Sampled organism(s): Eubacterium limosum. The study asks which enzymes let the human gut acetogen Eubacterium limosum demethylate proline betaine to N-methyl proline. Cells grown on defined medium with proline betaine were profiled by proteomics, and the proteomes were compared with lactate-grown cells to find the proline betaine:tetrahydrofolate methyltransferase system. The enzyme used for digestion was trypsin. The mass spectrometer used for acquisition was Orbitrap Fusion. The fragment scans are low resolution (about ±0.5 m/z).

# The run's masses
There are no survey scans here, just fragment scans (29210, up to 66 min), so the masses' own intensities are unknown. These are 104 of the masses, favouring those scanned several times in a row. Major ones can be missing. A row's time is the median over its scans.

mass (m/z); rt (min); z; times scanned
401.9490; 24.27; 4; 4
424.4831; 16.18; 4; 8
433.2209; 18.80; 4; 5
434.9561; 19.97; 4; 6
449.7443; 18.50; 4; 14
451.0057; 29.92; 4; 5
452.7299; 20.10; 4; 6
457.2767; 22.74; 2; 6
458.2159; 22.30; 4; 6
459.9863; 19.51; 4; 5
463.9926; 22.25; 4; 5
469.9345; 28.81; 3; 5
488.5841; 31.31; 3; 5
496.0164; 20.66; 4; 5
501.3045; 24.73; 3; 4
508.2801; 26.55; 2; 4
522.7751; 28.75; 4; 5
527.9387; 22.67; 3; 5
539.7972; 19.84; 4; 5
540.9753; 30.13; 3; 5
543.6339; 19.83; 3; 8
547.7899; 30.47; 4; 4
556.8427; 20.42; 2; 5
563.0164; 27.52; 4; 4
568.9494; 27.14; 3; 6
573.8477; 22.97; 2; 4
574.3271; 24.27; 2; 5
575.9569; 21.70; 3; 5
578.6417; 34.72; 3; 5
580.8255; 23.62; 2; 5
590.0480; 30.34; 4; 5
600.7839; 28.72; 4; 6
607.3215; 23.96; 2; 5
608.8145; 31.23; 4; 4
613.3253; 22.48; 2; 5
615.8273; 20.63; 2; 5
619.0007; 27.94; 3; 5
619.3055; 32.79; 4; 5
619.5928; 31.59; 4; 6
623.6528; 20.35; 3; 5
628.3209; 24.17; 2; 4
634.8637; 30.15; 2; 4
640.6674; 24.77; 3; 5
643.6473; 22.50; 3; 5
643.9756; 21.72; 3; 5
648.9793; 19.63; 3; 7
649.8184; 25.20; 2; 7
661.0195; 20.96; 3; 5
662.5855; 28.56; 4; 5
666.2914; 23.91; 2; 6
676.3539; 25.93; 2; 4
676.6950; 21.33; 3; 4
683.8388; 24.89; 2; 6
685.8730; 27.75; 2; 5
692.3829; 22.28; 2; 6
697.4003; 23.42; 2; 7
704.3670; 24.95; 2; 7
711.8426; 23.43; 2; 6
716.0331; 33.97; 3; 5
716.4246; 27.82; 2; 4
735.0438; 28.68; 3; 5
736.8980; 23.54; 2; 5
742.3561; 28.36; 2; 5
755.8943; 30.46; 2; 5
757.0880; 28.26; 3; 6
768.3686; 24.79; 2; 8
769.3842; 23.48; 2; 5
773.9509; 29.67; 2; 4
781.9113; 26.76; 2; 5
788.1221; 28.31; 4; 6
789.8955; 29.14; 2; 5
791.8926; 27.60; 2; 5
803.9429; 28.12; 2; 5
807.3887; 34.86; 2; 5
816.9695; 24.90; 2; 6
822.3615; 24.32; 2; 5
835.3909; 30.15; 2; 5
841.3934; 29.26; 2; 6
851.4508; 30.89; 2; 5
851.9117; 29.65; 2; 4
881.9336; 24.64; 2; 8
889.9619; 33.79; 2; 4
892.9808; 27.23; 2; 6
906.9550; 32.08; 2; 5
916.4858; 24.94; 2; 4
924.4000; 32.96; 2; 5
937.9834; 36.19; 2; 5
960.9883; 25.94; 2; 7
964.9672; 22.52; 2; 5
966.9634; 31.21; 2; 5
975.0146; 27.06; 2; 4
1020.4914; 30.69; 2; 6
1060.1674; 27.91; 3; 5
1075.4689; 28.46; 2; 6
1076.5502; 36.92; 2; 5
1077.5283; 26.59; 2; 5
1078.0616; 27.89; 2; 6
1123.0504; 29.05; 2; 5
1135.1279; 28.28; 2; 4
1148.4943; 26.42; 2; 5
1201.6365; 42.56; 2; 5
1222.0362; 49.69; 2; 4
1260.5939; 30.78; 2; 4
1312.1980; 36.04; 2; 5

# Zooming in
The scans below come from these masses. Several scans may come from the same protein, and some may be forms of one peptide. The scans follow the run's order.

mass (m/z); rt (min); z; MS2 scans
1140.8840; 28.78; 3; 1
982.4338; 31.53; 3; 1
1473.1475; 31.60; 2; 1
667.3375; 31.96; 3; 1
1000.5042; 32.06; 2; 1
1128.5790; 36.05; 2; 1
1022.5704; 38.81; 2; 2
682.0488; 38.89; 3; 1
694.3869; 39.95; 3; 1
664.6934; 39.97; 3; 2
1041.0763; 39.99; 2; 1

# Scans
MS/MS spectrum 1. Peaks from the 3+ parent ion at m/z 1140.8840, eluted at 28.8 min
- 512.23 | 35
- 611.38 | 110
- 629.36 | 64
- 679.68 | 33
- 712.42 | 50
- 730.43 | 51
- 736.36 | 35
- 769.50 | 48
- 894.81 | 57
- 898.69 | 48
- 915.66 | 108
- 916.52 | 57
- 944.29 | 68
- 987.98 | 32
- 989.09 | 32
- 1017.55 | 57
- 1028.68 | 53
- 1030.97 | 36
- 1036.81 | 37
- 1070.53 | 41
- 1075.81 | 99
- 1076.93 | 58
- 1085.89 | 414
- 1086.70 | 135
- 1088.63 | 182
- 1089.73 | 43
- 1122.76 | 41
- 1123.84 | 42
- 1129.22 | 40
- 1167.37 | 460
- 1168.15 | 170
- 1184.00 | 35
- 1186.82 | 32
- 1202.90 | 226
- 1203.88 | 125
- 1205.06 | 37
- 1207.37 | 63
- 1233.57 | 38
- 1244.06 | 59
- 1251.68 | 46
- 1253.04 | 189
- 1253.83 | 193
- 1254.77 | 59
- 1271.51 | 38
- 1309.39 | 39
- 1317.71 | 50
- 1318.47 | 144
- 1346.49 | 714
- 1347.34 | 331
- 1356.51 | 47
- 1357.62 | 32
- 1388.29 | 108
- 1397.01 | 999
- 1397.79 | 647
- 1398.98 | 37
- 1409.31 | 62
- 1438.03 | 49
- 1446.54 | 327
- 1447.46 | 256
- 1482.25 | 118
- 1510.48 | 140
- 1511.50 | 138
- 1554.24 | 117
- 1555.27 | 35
Identified fragments: 1186.82 = y10 | 1085.89 = y20^2+ | 1167.37 = y21^2+ +Y | 1202.90 = y22^2+ +A | 1253.04 = y23^2+ +T | 1317.71 = y24^2+ +E | 1346.49 = y25^2+ +G | 1397.01 = y26^2+ +T | 1446.54 = y27^2+ +V | 1510.48 = y29^2+ +GA | 1554.24 = y30^2+ +S | 629.36 = b8 | 730.43 = b9 +T | 1017.55 = b12 +GET | 1088.63 = b13 +A | 1251.68 = b14 +Y | 512.23 = b7-H2O | 611.38 = b8-H2O | 712.42 = b9-H2O | 1070.53 = b13-H2O | 1233.57 = b14-H2O | 1089.73 = b13 isotope
Peptide: GGEASGAVTGETAYPVSVSDDLGNNVEIEKEPTK (prob. 99%)
Protein: ABC transporter substrate-binding protein (B2M23_11460, A0AAC9QUW3)

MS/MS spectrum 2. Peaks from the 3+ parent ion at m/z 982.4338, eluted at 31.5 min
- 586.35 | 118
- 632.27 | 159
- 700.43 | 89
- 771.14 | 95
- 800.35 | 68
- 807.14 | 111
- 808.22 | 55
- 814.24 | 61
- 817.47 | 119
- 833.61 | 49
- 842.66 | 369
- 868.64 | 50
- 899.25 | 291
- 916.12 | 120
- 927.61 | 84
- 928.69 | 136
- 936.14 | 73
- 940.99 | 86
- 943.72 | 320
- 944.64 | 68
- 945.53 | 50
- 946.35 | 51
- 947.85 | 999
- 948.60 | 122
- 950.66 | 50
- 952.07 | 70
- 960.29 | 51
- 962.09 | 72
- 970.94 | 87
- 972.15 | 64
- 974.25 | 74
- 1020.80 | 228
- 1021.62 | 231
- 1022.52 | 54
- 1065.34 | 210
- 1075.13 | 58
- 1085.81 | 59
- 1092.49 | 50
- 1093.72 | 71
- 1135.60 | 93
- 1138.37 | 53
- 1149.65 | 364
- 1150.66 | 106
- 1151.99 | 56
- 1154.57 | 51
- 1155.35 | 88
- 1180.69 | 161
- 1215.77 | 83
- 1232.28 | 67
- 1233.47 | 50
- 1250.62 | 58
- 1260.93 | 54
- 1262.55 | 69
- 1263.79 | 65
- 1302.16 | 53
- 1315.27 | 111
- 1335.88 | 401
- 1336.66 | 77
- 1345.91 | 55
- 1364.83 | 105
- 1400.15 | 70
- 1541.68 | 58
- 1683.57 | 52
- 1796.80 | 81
Identified fragments: 586.35 = y5 | 700.43 = y6 +N | 1092.49 = y9 +DYN | 1149.65 = y10 +G | 1262.55 = y11 +I | 632.27 = y11^2+ | 952.07 = y18^2+ | 1065.34 = y20^2+ +PE | 817.47 = b6 | 1541.68 = b13 | 807.14 = b14^2+ +A | 842.66 = b15^2+ +A | 1796.80 = b16 +I | 899.25 = b16^2+ | 927.61 = b17^2+ +G | 1180.69 = b21^2+ | 1335.88 = b24^2+ +PNV | 1400.15 = b25^2+ +E | 800.35 = b6-NH3 | 1154.57 = b9-H2O | 1155.35 = b9-NH3 | 833.61 = b15-H2O^2+ | 1150.66 = y10 isotope
Peptide: TDYC[Carbamidomethyl]NYPEEAAQVAAIGDYNNPNVEK (prob. 90%)
Protein: ABC transporter substrate-binding protein (B2M23_11460, A0AAC9QUW3)

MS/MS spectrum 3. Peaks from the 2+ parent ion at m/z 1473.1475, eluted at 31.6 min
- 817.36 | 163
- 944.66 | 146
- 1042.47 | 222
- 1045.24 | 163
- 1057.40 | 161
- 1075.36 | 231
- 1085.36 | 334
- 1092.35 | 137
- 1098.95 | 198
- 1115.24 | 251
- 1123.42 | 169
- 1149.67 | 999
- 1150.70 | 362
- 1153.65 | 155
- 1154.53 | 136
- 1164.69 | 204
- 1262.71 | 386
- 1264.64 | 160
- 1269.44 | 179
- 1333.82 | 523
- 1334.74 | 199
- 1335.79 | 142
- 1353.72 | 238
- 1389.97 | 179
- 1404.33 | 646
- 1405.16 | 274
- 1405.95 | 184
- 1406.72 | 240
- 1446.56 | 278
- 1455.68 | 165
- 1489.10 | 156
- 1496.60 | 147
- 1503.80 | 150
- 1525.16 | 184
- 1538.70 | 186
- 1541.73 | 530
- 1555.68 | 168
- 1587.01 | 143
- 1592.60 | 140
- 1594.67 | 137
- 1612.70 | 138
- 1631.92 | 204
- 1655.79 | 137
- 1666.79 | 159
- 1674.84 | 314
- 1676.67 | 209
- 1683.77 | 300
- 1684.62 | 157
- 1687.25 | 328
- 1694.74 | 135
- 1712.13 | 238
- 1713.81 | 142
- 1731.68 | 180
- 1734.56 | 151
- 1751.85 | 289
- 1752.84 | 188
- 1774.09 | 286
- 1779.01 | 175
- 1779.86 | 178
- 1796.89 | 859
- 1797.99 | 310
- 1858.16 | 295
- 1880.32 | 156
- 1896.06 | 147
The same neutral mass as scan 2, at another charge and at about the same time. Recurring here: that scan's b6, b13, b16, y10 and y11.
Identified fragments: 1149.67 = y10 | 1262.71 = y11 +I | 1333.82 = y12 +A | 1503.80 = y14 +VA | 1631.92 = y15 +Q | 1774.09 = y17 +AA | 817.36 = b6 | 1541.73 = b13 | 1612.70 = b14 +A | 1683.77 = b15 +A | 1796.89 = b16 +I | 1594.67 = b14-H2O | 1666.79 = b15-NH3 | 1655.79 = a15 | 1150.70 = y10 isotope | 1334.74 = y12 isotope | 1684.62 = b15 isotope | 1797.99 = b16 isotope
Peptide: TDYC[Carbamidomethyl]NYPEEAAQVAAIGDYNNPNVEK (prob. 90%)
Protein: ABC transporter substrate-binding protein (B2M23_11460, A0AAC9QUW3)

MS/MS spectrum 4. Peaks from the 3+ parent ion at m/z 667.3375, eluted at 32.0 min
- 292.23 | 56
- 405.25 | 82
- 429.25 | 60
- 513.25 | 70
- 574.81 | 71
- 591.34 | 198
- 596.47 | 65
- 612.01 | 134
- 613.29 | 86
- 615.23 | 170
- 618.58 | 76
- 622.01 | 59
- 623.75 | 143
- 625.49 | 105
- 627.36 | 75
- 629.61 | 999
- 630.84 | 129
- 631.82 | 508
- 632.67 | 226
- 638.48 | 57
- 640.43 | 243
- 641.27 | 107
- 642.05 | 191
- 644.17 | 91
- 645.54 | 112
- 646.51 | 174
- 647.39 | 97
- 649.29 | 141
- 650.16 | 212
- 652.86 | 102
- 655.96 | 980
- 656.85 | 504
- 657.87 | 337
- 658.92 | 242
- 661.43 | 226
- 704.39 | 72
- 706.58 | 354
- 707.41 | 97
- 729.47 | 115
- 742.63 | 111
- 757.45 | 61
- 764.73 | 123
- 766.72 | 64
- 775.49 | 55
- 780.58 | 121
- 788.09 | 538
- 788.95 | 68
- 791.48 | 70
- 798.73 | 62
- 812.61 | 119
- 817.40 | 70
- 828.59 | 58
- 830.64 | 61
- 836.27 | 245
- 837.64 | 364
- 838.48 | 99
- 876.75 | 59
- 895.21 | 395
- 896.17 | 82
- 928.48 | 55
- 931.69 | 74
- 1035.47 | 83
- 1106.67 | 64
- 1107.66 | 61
Identified fragments: 729.47 = y6 | 830.64 = y7 +T | 931.69 = y8 +T | 613.29 = y10^2+ +FF | 706.58 = y12^2+ +VS | 788.09 = y13^2+ +Y | 837.64 = y14^2+ +V | 895.21 = y15^2+ +D | 629.61 = y16^3+ +P | 775.49 = b7 | 742.63 = b13^2+ | 828.59 = y14-H2O^2+ | 757.45 = b7-H2O | 627.36 = b11-H2O^2+ | 661.43 = parent-H2O^3+
Peptide: NPDVYVSFFTTPDEIKK (prob. 99%)
Protein: ABC transporter substrate-binding protein (B2M23_11460, A0AAC9QUW3)

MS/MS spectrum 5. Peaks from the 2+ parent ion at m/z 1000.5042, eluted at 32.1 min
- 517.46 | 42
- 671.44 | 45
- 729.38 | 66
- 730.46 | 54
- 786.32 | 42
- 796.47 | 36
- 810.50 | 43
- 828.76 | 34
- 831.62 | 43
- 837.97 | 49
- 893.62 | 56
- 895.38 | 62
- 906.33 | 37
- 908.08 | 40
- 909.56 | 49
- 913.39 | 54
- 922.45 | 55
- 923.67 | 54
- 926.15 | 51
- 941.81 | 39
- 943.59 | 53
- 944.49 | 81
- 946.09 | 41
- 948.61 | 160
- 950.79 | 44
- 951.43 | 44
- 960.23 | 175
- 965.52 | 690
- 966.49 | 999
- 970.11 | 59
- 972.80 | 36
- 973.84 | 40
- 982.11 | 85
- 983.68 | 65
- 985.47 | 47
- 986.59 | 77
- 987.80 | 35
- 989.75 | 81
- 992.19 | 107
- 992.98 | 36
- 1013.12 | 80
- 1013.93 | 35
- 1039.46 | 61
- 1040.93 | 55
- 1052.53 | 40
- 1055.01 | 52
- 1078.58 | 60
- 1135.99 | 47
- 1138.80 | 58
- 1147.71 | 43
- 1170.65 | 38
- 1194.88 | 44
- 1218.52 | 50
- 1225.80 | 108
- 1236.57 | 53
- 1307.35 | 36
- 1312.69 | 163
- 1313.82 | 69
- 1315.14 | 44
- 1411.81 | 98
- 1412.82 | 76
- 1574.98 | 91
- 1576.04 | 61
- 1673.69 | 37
Identified fragments: 517.46 = y4 | 729.38 = y6 +PD | 1078.58 = y9 +FTT | 1225.80 = y10 +F | 1312.69 = y11 +S | 1411.81 = y12 +V | 1574.98 = y13 +Y | 943.59 = y16^2+ +PDV | 922.45 = b8 | 1170.65 = b10 +FT | 671.44 = b6-NH3 | 1052.53 = b9-NH3 | 1313.82 = y11 isotope | 1412.82 = y12 isotope | 1576.04 = y13 isotope
Peptide: NPDVYVSFFTTPDEIKK (prob. 99%)
Protein: ABC transporter substrate-binding protein (B2M23_11460, A0AAC9QUW3)

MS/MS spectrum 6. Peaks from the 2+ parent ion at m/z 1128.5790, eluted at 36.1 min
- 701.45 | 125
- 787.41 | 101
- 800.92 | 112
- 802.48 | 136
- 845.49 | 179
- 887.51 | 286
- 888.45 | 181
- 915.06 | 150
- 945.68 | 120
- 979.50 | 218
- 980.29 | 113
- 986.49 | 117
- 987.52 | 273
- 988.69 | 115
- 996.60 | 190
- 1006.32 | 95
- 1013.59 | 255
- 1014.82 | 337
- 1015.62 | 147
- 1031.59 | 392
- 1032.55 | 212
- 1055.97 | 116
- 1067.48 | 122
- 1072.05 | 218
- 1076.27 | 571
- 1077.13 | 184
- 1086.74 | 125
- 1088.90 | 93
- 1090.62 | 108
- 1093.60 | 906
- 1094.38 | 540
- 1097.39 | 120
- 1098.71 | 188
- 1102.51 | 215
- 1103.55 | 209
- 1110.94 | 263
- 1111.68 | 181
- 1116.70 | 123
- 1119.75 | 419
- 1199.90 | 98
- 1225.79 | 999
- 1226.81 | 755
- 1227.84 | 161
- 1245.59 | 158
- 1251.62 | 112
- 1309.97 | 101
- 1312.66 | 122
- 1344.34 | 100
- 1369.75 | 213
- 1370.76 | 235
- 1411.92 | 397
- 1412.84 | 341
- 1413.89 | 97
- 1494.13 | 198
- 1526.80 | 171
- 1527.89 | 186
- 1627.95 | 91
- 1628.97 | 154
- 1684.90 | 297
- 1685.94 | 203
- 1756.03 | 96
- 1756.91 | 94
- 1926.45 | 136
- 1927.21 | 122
Identified fragments: 701.45 = y6 | 887.51 = y8 +SV | 1225.79 = y11 +PQL | 1411.92 = y12 +W | 1526.80 = y13 +D | 1627.95 = y14 +T | 1756.03 = y16 +AG | 979.50 = y18^2+ +SD | 845.49 = b9 | 1031.59 = b10 +W | 1369.75 = b13 +PQL | 1013.59 = b10-H2O | 1527.89 = a15 | 1684.90 = b16 or y15 | 1119.75 = parent-H2O^2+ | 888.45 = y8 isotope | 1032.55 = b10 isotope | 1226.81 = y11 isotope | 1412.84 = y12 isotope | 1756.91 = y16 isotope
Peptide: NIASDAGTDWPQLSVEQIIAK (prob. 99%)
Protein: ABC transporter substrate-binding protein (B2M23_11460, A0AAC9QUW3)

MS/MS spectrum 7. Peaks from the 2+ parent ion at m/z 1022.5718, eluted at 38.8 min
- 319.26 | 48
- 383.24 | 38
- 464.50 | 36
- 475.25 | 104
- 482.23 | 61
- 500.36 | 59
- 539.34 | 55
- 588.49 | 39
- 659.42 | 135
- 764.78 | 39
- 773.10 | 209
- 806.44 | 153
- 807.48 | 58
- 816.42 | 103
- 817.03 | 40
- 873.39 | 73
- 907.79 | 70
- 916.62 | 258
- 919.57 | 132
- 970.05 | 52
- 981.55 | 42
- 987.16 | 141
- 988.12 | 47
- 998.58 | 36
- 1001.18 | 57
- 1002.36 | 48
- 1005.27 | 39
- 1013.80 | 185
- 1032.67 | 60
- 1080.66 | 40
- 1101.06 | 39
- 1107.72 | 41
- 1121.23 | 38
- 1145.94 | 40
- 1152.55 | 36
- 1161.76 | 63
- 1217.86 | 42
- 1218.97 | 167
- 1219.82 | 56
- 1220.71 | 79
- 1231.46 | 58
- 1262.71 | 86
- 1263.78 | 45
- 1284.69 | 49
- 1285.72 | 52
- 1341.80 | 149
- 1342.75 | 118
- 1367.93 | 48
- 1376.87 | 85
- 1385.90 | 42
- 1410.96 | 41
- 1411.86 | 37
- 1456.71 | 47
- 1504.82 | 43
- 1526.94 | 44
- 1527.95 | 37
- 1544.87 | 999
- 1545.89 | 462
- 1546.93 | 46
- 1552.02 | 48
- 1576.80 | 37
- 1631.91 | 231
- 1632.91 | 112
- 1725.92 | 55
Identified fragments: 319.26 = y3 +GDK | 475.25 = y5 +GV | 588.49 = y6 +L | 659.42 = y7 +A | 806.44 = y8 +F | 919.57 = y9 +L | 1032.67 = y10 +I | 1161.76 = y11 +E | 1262.71 = y12 +T | 1376.87 = y13 +N | 1544.87 = y15 +PA | 773.10 = y15^2+ | 1631.91 = y16 +S | 816.42 = y16^2+ | 916.62 = y18^2+ +SL | 500.36 = b5 | 1385.90 = b13 | 1456.71 = b14 +A | 1725.92 = b17 +LGV | 1526.94 = y15-H2O | 482.23 = b5-H2O | 1107.72 = b11-H2O | 1220.71 = b12-H2O | 1367.93 = b13-H2O | 1552.02 = b15-H2O | 1013.80 = parent-H2O^2+ | 807.48 = y8 isotope | 1263.78 = y12 isotope | 1545.89 = y15 isotope | 1632.91 = y16 isotope
Peptide: IVSLSPANTEILFALGVGDK (prob. 99%)
Protein: ABC transporter substrate-binding protein (B2M23_11460, A0AAC9QUW3)

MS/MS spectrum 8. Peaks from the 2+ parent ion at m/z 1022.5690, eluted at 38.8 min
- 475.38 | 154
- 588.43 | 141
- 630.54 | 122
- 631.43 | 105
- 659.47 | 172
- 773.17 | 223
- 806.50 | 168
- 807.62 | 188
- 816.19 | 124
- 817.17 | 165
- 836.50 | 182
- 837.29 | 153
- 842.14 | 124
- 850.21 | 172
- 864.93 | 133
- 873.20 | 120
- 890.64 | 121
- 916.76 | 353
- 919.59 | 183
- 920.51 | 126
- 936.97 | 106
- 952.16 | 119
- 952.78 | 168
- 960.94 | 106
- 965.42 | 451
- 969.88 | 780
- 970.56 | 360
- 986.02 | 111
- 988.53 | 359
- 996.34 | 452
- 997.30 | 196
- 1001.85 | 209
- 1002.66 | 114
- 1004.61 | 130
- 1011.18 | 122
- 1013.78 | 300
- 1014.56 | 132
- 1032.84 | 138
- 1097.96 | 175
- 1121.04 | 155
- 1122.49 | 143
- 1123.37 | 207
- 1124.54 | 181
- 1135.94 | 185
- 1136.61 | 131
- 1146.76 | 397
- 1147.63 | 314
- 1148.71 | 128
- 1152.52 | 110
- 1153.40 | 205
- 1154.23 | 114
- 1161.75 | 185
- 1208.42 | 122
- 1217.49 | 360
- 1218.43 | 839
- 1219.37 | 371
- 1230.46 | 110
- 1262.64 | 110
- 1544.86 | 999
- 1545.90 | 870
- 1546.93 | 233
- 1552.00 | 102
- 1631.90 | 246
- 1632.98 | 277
Same precursor as scan 7 and at about the same time. Shared peaks include that scan's y9, y10, y11, y12, y15, y15^2+, y16 and y18^2+.
Identified fragments: 475.38 = y5 | 588.43 = y6 +L | 659.47 = y7 +A | 806.50 = y8 +F | 919.59 = y9 +L | 1032.84 = y10 +I | 1161.75 = y11 +E | 1262.64 = y12 +T | 1544.86 = y15 +PAN | 773.17 = y15^2+ | 1631.90 = y16 +S | 873.20 = y17^2+ +L | 916.76 = y18^2+ +S | 1552.00 = b15-H2O | 1013.78 = parent-H2O^2+ | 920.51 = y9 isotope | 1545.90 = y15 isotope | 1632.98 = y16 isotope
Peptide: IVSLSPANTEILFALGVGDK (prob. 99%)
Protein: ABC transporter substrate-binding protein (B2M23_11460, A0AAC9QUW3)

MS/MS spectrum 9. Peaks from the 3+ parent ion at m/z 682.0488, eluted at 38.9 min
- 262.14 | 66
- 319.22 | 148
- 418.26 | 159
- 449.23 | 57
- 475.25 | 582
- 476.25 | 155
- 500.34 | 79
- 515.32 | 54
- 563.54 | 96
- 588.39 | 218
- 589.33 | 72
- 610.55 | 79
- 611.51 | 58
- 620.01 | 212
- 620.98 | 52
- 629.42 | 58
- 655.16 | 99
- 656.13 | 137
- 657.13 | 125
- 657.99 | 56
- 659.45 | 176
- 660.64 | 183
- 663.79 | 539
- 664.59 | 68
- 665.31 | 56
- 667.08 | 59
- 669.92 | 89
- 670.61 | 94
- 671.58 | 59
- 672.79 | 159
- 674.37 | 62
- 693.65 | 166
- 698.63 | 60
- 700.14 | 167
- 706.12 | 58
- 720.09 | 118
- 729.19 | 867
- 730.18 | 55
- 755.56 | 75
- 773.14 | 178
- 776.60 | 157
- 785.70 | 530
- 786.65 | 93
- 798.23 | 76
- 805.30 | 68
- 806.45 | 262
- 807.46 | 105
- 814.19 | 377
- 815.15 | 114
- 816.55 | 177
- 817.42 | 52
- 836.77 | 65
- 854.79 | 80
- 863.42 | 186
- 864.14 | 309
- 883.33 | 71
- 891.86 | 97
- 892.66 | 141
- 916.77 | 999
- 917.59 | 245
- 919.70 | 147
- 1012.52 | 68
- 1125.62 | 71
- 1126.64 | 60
The same neutral mass as scan 8, in a different charge state and at about the same time. Recurring here: that scan's y5, y6, y7, y8, y9, y15^2+ and y18^2+.
Identified fragments: 262.14 = y2 +DK | 319.22 = y3 +G | 418.26 = y4 +V | 475.25 = y5 +G | 588.39 = y6 +L | 659.45 = y7 +A | 806.45 = y8 +F | 919.70 = y9 +L | 773.14 = y15^2+ | 816.55 = y16^2+ +S | 916.77 = y18^2+ +SL | 500.34 = b5 | 1012.52 = b10 | 1125.62 = b11 +I | 563.54 = b11^2+ | 620.01 = b12^2+ +L | 693.65 = b13^2+ +F | 729.19 = b14^2+ +A | 785.70 = b15^2+ +L | 814.19 = b16^2+ +G | 863.42 = b17^2+ +V | 720.09 = b14-H2O^2+ | 776.60 = b15-H2O^2+ | 476.25 = y5 isotope | 589.33 = y6 isotope | 807.46 = y8 isotope | 1126.64 = b11 isotope
Peptide: IVSLSPANTEILFALGVGDK (prob. 99%)
Protein: ABC transporter substrate-binding protein (B2M23_11460, A0AAC9QUW3)

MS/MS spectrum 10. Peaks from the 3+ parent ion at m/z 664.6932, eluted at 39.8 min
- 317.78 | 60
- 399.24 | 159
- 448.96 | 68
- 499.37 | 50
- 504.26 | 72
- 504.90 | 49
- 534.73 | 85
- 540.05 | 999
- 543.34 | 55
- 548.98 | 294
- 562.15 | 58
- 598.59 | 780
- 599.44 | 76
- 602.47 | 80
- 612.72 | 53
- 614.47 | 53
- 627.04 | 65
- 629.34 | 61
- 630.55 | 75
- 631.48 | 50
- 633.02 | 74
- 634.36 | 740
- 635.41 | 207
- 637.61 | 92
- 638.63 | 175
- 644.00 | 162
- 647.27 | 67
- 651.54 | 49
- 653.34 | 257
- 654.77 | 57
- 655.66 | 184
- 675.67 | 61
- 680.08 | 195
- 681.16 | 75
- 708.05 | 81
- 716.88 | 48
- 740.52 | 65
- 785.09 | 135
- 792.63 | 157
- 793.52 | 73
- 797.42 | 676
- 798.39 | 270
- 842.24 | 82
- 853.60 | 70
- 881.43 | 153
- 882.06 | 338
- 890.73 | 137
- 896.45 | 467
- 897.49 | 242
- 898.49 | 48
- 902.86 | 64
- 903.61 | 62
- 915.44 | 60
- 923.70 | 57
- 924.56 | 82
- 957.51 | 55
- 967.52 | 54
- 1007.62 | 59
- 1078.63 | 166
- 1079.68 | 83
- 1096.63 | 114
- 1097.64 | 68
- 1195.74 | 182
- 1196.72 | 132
Identified fragments: 634.36 = y5 | 317.78 = y5^2+ | 797.42 = y6 +Y | 399.24 = y6^2+ | 896.45 = y7 +V | 967.52 = y8 +A | 534.73 = y9^2+ +T | 627.04 = y11^2+ +LA | 890.73 = y16^2+ | 740.52 = b7 | 853.60 = b8 +L | 924.56 = b9 +A | 1096.63 = b11 +TA | 548.98 = b11^2+ | 1195.74 = b12 +V | 598.59 = b12^2+ | 680.08 = b13^2+ +Y | 923.70 = b17^2+ | 1007.62 = b10-H2O | 1078.63 = b11-H2O | 540.05 = b11-H2O^2+ | 635.41 = y5 isotope | 798.39 = y6 isotope | 897.49 = y7 isotope | 1079.68 = b11-H2O isotope | 1097.64 = b11 isotope | 1196.72 = b12 isotope
Peptide: IVDGLELLATAVYPDQFK (prob. 99%)
Protein: ABC transporter substrate-binding protein (B2M23_11460, A0AAC9QUW3)

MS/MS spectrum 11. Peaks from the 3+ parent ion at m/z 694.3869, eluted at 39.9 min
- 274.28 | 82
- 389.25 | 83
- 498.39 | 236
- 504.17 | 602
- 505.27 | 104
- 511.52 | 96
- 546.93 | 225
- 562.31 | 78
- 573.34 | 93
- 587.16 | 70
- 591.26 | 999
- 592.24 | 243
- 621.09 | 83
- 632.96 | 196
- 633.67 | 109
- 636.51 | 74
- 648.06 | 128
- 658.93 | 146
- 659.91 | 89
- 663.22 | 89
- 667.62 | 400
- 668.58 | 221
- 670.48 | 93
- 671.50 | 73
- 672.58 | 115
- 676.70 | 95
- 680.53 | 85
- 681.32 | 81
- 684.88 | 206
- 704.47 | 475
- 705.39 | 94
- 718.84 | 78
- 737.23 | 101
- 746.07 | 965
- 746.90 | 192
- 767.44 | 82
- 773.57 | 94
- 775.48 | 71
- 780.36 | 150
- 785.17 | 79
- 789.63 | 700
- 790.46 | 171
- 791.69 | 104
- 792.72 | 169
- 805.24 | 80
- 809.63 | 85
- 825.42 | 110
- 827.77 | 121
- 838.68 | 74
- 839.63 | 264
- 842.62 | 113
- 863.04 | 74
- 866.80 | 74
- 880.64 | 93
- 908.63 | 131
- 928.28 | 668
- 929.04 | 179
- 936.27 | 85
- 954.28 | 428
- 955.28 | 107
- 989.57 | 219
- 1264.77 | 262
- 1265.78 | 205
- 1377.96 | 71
Identified fragments: 274.28 = y2 +VR | 389.25 = y3 +D | 504.17 = y4 +D | 591.26 = y5 +S | 704.47 = y6 +I | 989.57 = y9 +GDL | 792.72 = y15^2+ | 928.28 = y18^2+ +SLA | 498.39 = b5 | 809.63 = b8 +PDV | 908.63 = b9 +V | 511.52 = b10^2+ +L | 546.93 = b11^2+ +A | 1264.77 = b13 +GD | 632.96 = b13^2+ | 1377.96 = b14 +L | 746.07 = b15^2+ +I | 789.63 = b16^2+ +S | 954.28 = b19^2+ +DDV | 573.34 = y5-H2O | 680.53 = b14-H2O^2+ | 737.23 = b15-H2O^2+ | 880.64 = a9 | 505.27 = y4 isotope | 592.24 = y5 isotope | 705.39 = y6 isotope | 1265.78 = b13 isotope
Peptide: IISLAPDVVLAGDLISDDVR (prob. 99%)
Protein: ABC transporter substrate-binding protein (B2M23_11460, A0AAC9QUW3)

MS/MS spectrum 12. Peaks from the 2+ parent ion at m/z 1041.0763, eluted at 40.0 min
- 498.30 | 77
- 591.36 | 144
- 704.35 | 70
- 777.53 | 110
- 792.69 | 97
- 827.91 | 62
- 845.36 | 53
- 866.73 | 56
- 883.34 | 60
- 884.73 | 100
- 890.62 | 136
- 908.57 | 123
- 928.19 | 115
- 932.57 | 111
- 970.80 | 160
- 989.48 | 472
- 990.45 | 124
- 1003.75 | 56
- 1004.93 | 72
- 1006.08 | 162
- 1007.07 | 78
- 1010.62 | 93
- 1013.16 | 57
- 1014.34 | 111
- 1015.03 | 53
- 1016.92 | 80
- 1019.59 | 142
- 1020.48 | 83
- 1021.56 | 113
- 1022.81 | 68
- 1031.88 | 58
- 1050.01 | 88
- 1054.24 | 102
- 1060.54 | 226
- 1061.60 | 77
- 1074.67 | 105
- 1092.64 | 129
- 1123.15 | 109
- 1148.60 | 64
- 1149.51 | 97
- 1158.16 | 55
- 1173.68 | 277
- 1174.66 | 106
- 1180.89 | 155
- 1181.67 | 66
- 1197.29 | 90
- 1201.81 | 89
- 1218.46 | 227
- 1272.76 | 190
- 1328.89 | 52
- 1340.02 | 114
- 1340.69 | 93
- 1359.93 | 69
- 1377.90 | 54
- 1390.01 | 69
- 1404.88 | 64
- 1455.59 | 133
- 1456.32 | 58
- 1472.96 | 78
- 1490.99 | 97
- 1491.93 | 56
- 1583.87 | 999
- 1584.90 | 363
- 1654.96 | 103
The same neutral mass as scan 11, at another charge and at about the same time. The peaks in common include scan 11's b5, b9, b14, y5, y6, y9, y15^2+ and y18^2+.
Identified fragments: 591.36 = y5 | 704.35 = y6 +I | 932.57 = y8 +DL | 989.48 = y9 +G | 1060.54 = y10 +A | 1173.68 = y11 +L | 1272.76 = y12 +V | 1583.87 = y15 +PDV | 792.69 = y15^2+ | 1654.96 = y16 +A | 827.91 = y16^2+ | 884.73 = y17^2+ +L | 928.19 = y18^2+ +S | 498.30 = b5 | 908.57 = b9 | 1021.56 = b10 +L | 1092.64 = b11 +A | 1377.90 = b14 +GDL | 1490.99 = b15 +I | 890.62 = b9-H2O | 1003.75 = b10-H2O | 1074.67 = b11-H2O | 1359.93 = b14-H2O | 1472.96 = b15-H2O | 990.45 = y9 isotope | 1061.60 = y10 isotope | 1174.66 = y11 isotope | 1491.93 = b15 isotope | 1584.90 = y15 isotope
Peptide: IISLAPDVVLAGDLISDDVR (prob. 99%)
Protein: ABC transporter substrate-binding protein (B2M23_11460, A0AAC9QUW3)

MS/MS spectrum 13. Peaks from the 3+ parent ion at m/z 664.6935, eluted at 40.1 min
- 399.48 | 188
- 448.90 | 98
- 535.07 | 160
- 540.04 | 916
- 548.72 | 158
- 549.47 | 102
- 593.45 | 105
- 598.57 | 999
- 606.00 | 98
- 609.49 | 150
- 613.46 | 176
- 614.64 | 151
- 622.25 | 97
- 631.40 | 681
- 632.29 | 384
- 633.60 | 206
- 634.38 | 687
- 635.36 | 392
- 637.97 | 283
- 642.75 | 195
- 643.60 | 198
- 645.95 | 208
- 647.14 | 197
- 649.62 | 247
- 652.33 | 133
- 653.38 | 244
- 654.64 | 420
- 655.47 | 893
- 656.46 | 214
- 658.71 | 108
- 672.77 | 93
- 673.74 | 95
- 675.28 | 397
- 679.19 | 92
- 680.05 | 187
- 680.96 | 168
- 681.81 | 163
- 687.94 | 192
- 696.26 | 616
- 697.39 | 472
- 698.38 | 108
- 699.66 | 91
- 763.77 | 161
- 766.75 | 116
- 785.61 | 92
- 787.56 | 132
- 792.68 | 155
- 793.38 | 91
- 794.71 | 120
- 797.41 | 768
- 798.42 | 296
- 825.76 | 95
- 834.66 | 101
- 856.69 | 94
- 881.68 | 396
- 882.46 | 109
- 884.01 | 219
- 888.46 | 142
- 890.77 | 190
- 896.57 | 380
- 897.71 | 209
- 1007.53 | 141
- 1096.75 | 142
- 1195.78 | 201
Same precursor as scan 10 and at about the same time. Recurring here: scan 10's b12, b12^2+, b13^2+, y5, y6, y7, y9^2+ and y16^2+.
Identified fragments: 634.38 = y5 | 797.41 = y6 +Y | 896.57 = y7 +V | 448.90 = y7^2+ | 535.07 = y9^2+ +TA | 890.77 = y16^2+ | 1096.75 = b11 | 1195.78 = b12 +V | 598.57 = b12^2+ | 680.05 = b13^2+ +Y | 540.04 = b11-H2O^2+ | 798.42 = y6 isotope | 897.71 = y7 isotope
Peptide: IVDGLELLATAVYPDQFK (prob. 90%)
Protein: ABC transporter substrate-binding protein (B2M23_11460, A0AAC9QUW3)

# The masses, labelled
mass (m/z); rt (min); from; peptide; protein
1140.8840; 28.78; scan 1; GGEASGAVTGETAYPVSVSDDLGNNVEIEKEPTK; ABC transporter substrate-binding protein (A0AAC9QUW3)
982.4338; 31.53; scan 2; TDYC[Carbamidomethyl]NYPEEAAQVAAIGDYNNPNVEK; ABC transporter substrate-binding protein (A0AAC9QUW3)
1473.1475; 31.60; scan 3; TDYC[Carbamidomethyl]NYPEEAAQVAAIGDYNNPNVEK; ABC transporter substrate-binding protein (A0AAC9QUW3)
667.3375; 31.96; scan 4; NPDVYVSFFTTPDEIKK; ABC transporter substrate-binding protein (A0AAC9QUW3)
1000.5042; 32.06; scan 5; NPDVYVSFFTTPDEIKK; ABC transporter substrate-binding protein (A0AAC9QUW3)
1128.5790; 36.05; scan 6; NIASDAGTDWPQLSVEQIIAK; ABC transporter substrate-binding protein (A0AAC9QUW3)
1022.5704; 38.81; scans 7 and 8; IVSLSPANTEILFALGVGDK; ABC transporter substrate-binding protein (A0AAC9QUW3)
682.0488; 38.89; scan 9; IVSLSPANTEILFALGVGDK; ABC transporter substrate-binding protein (A0AAC9QUW3)
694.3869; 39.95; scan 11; IISLAPDVVLAGDLISDDVR; ABC transporter substrate-binding protein (A0AAC9QUW3)
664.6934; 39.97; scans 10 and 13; IVDGLELLATAVYPDQFK; ABC transporter substrate-binding protein (A0AAC9QUW3)
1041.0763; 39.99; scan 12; IISLAPDVVLAGDLISDDVR; ABC transporter substrate-binding protein (A0AAC9QUW3)

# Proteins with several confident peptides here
- Scans 1, 2, 3, 4, 5, 6, 7, 8, 9, 10, 11, 12 and 13: 7 peptides of ABC transporter substrate-binding protein (B2M23_11460, A0AAC9QUW3). These scans cover residues 32-85, 90-135, 227-264 and 299-316 of its 316 residues.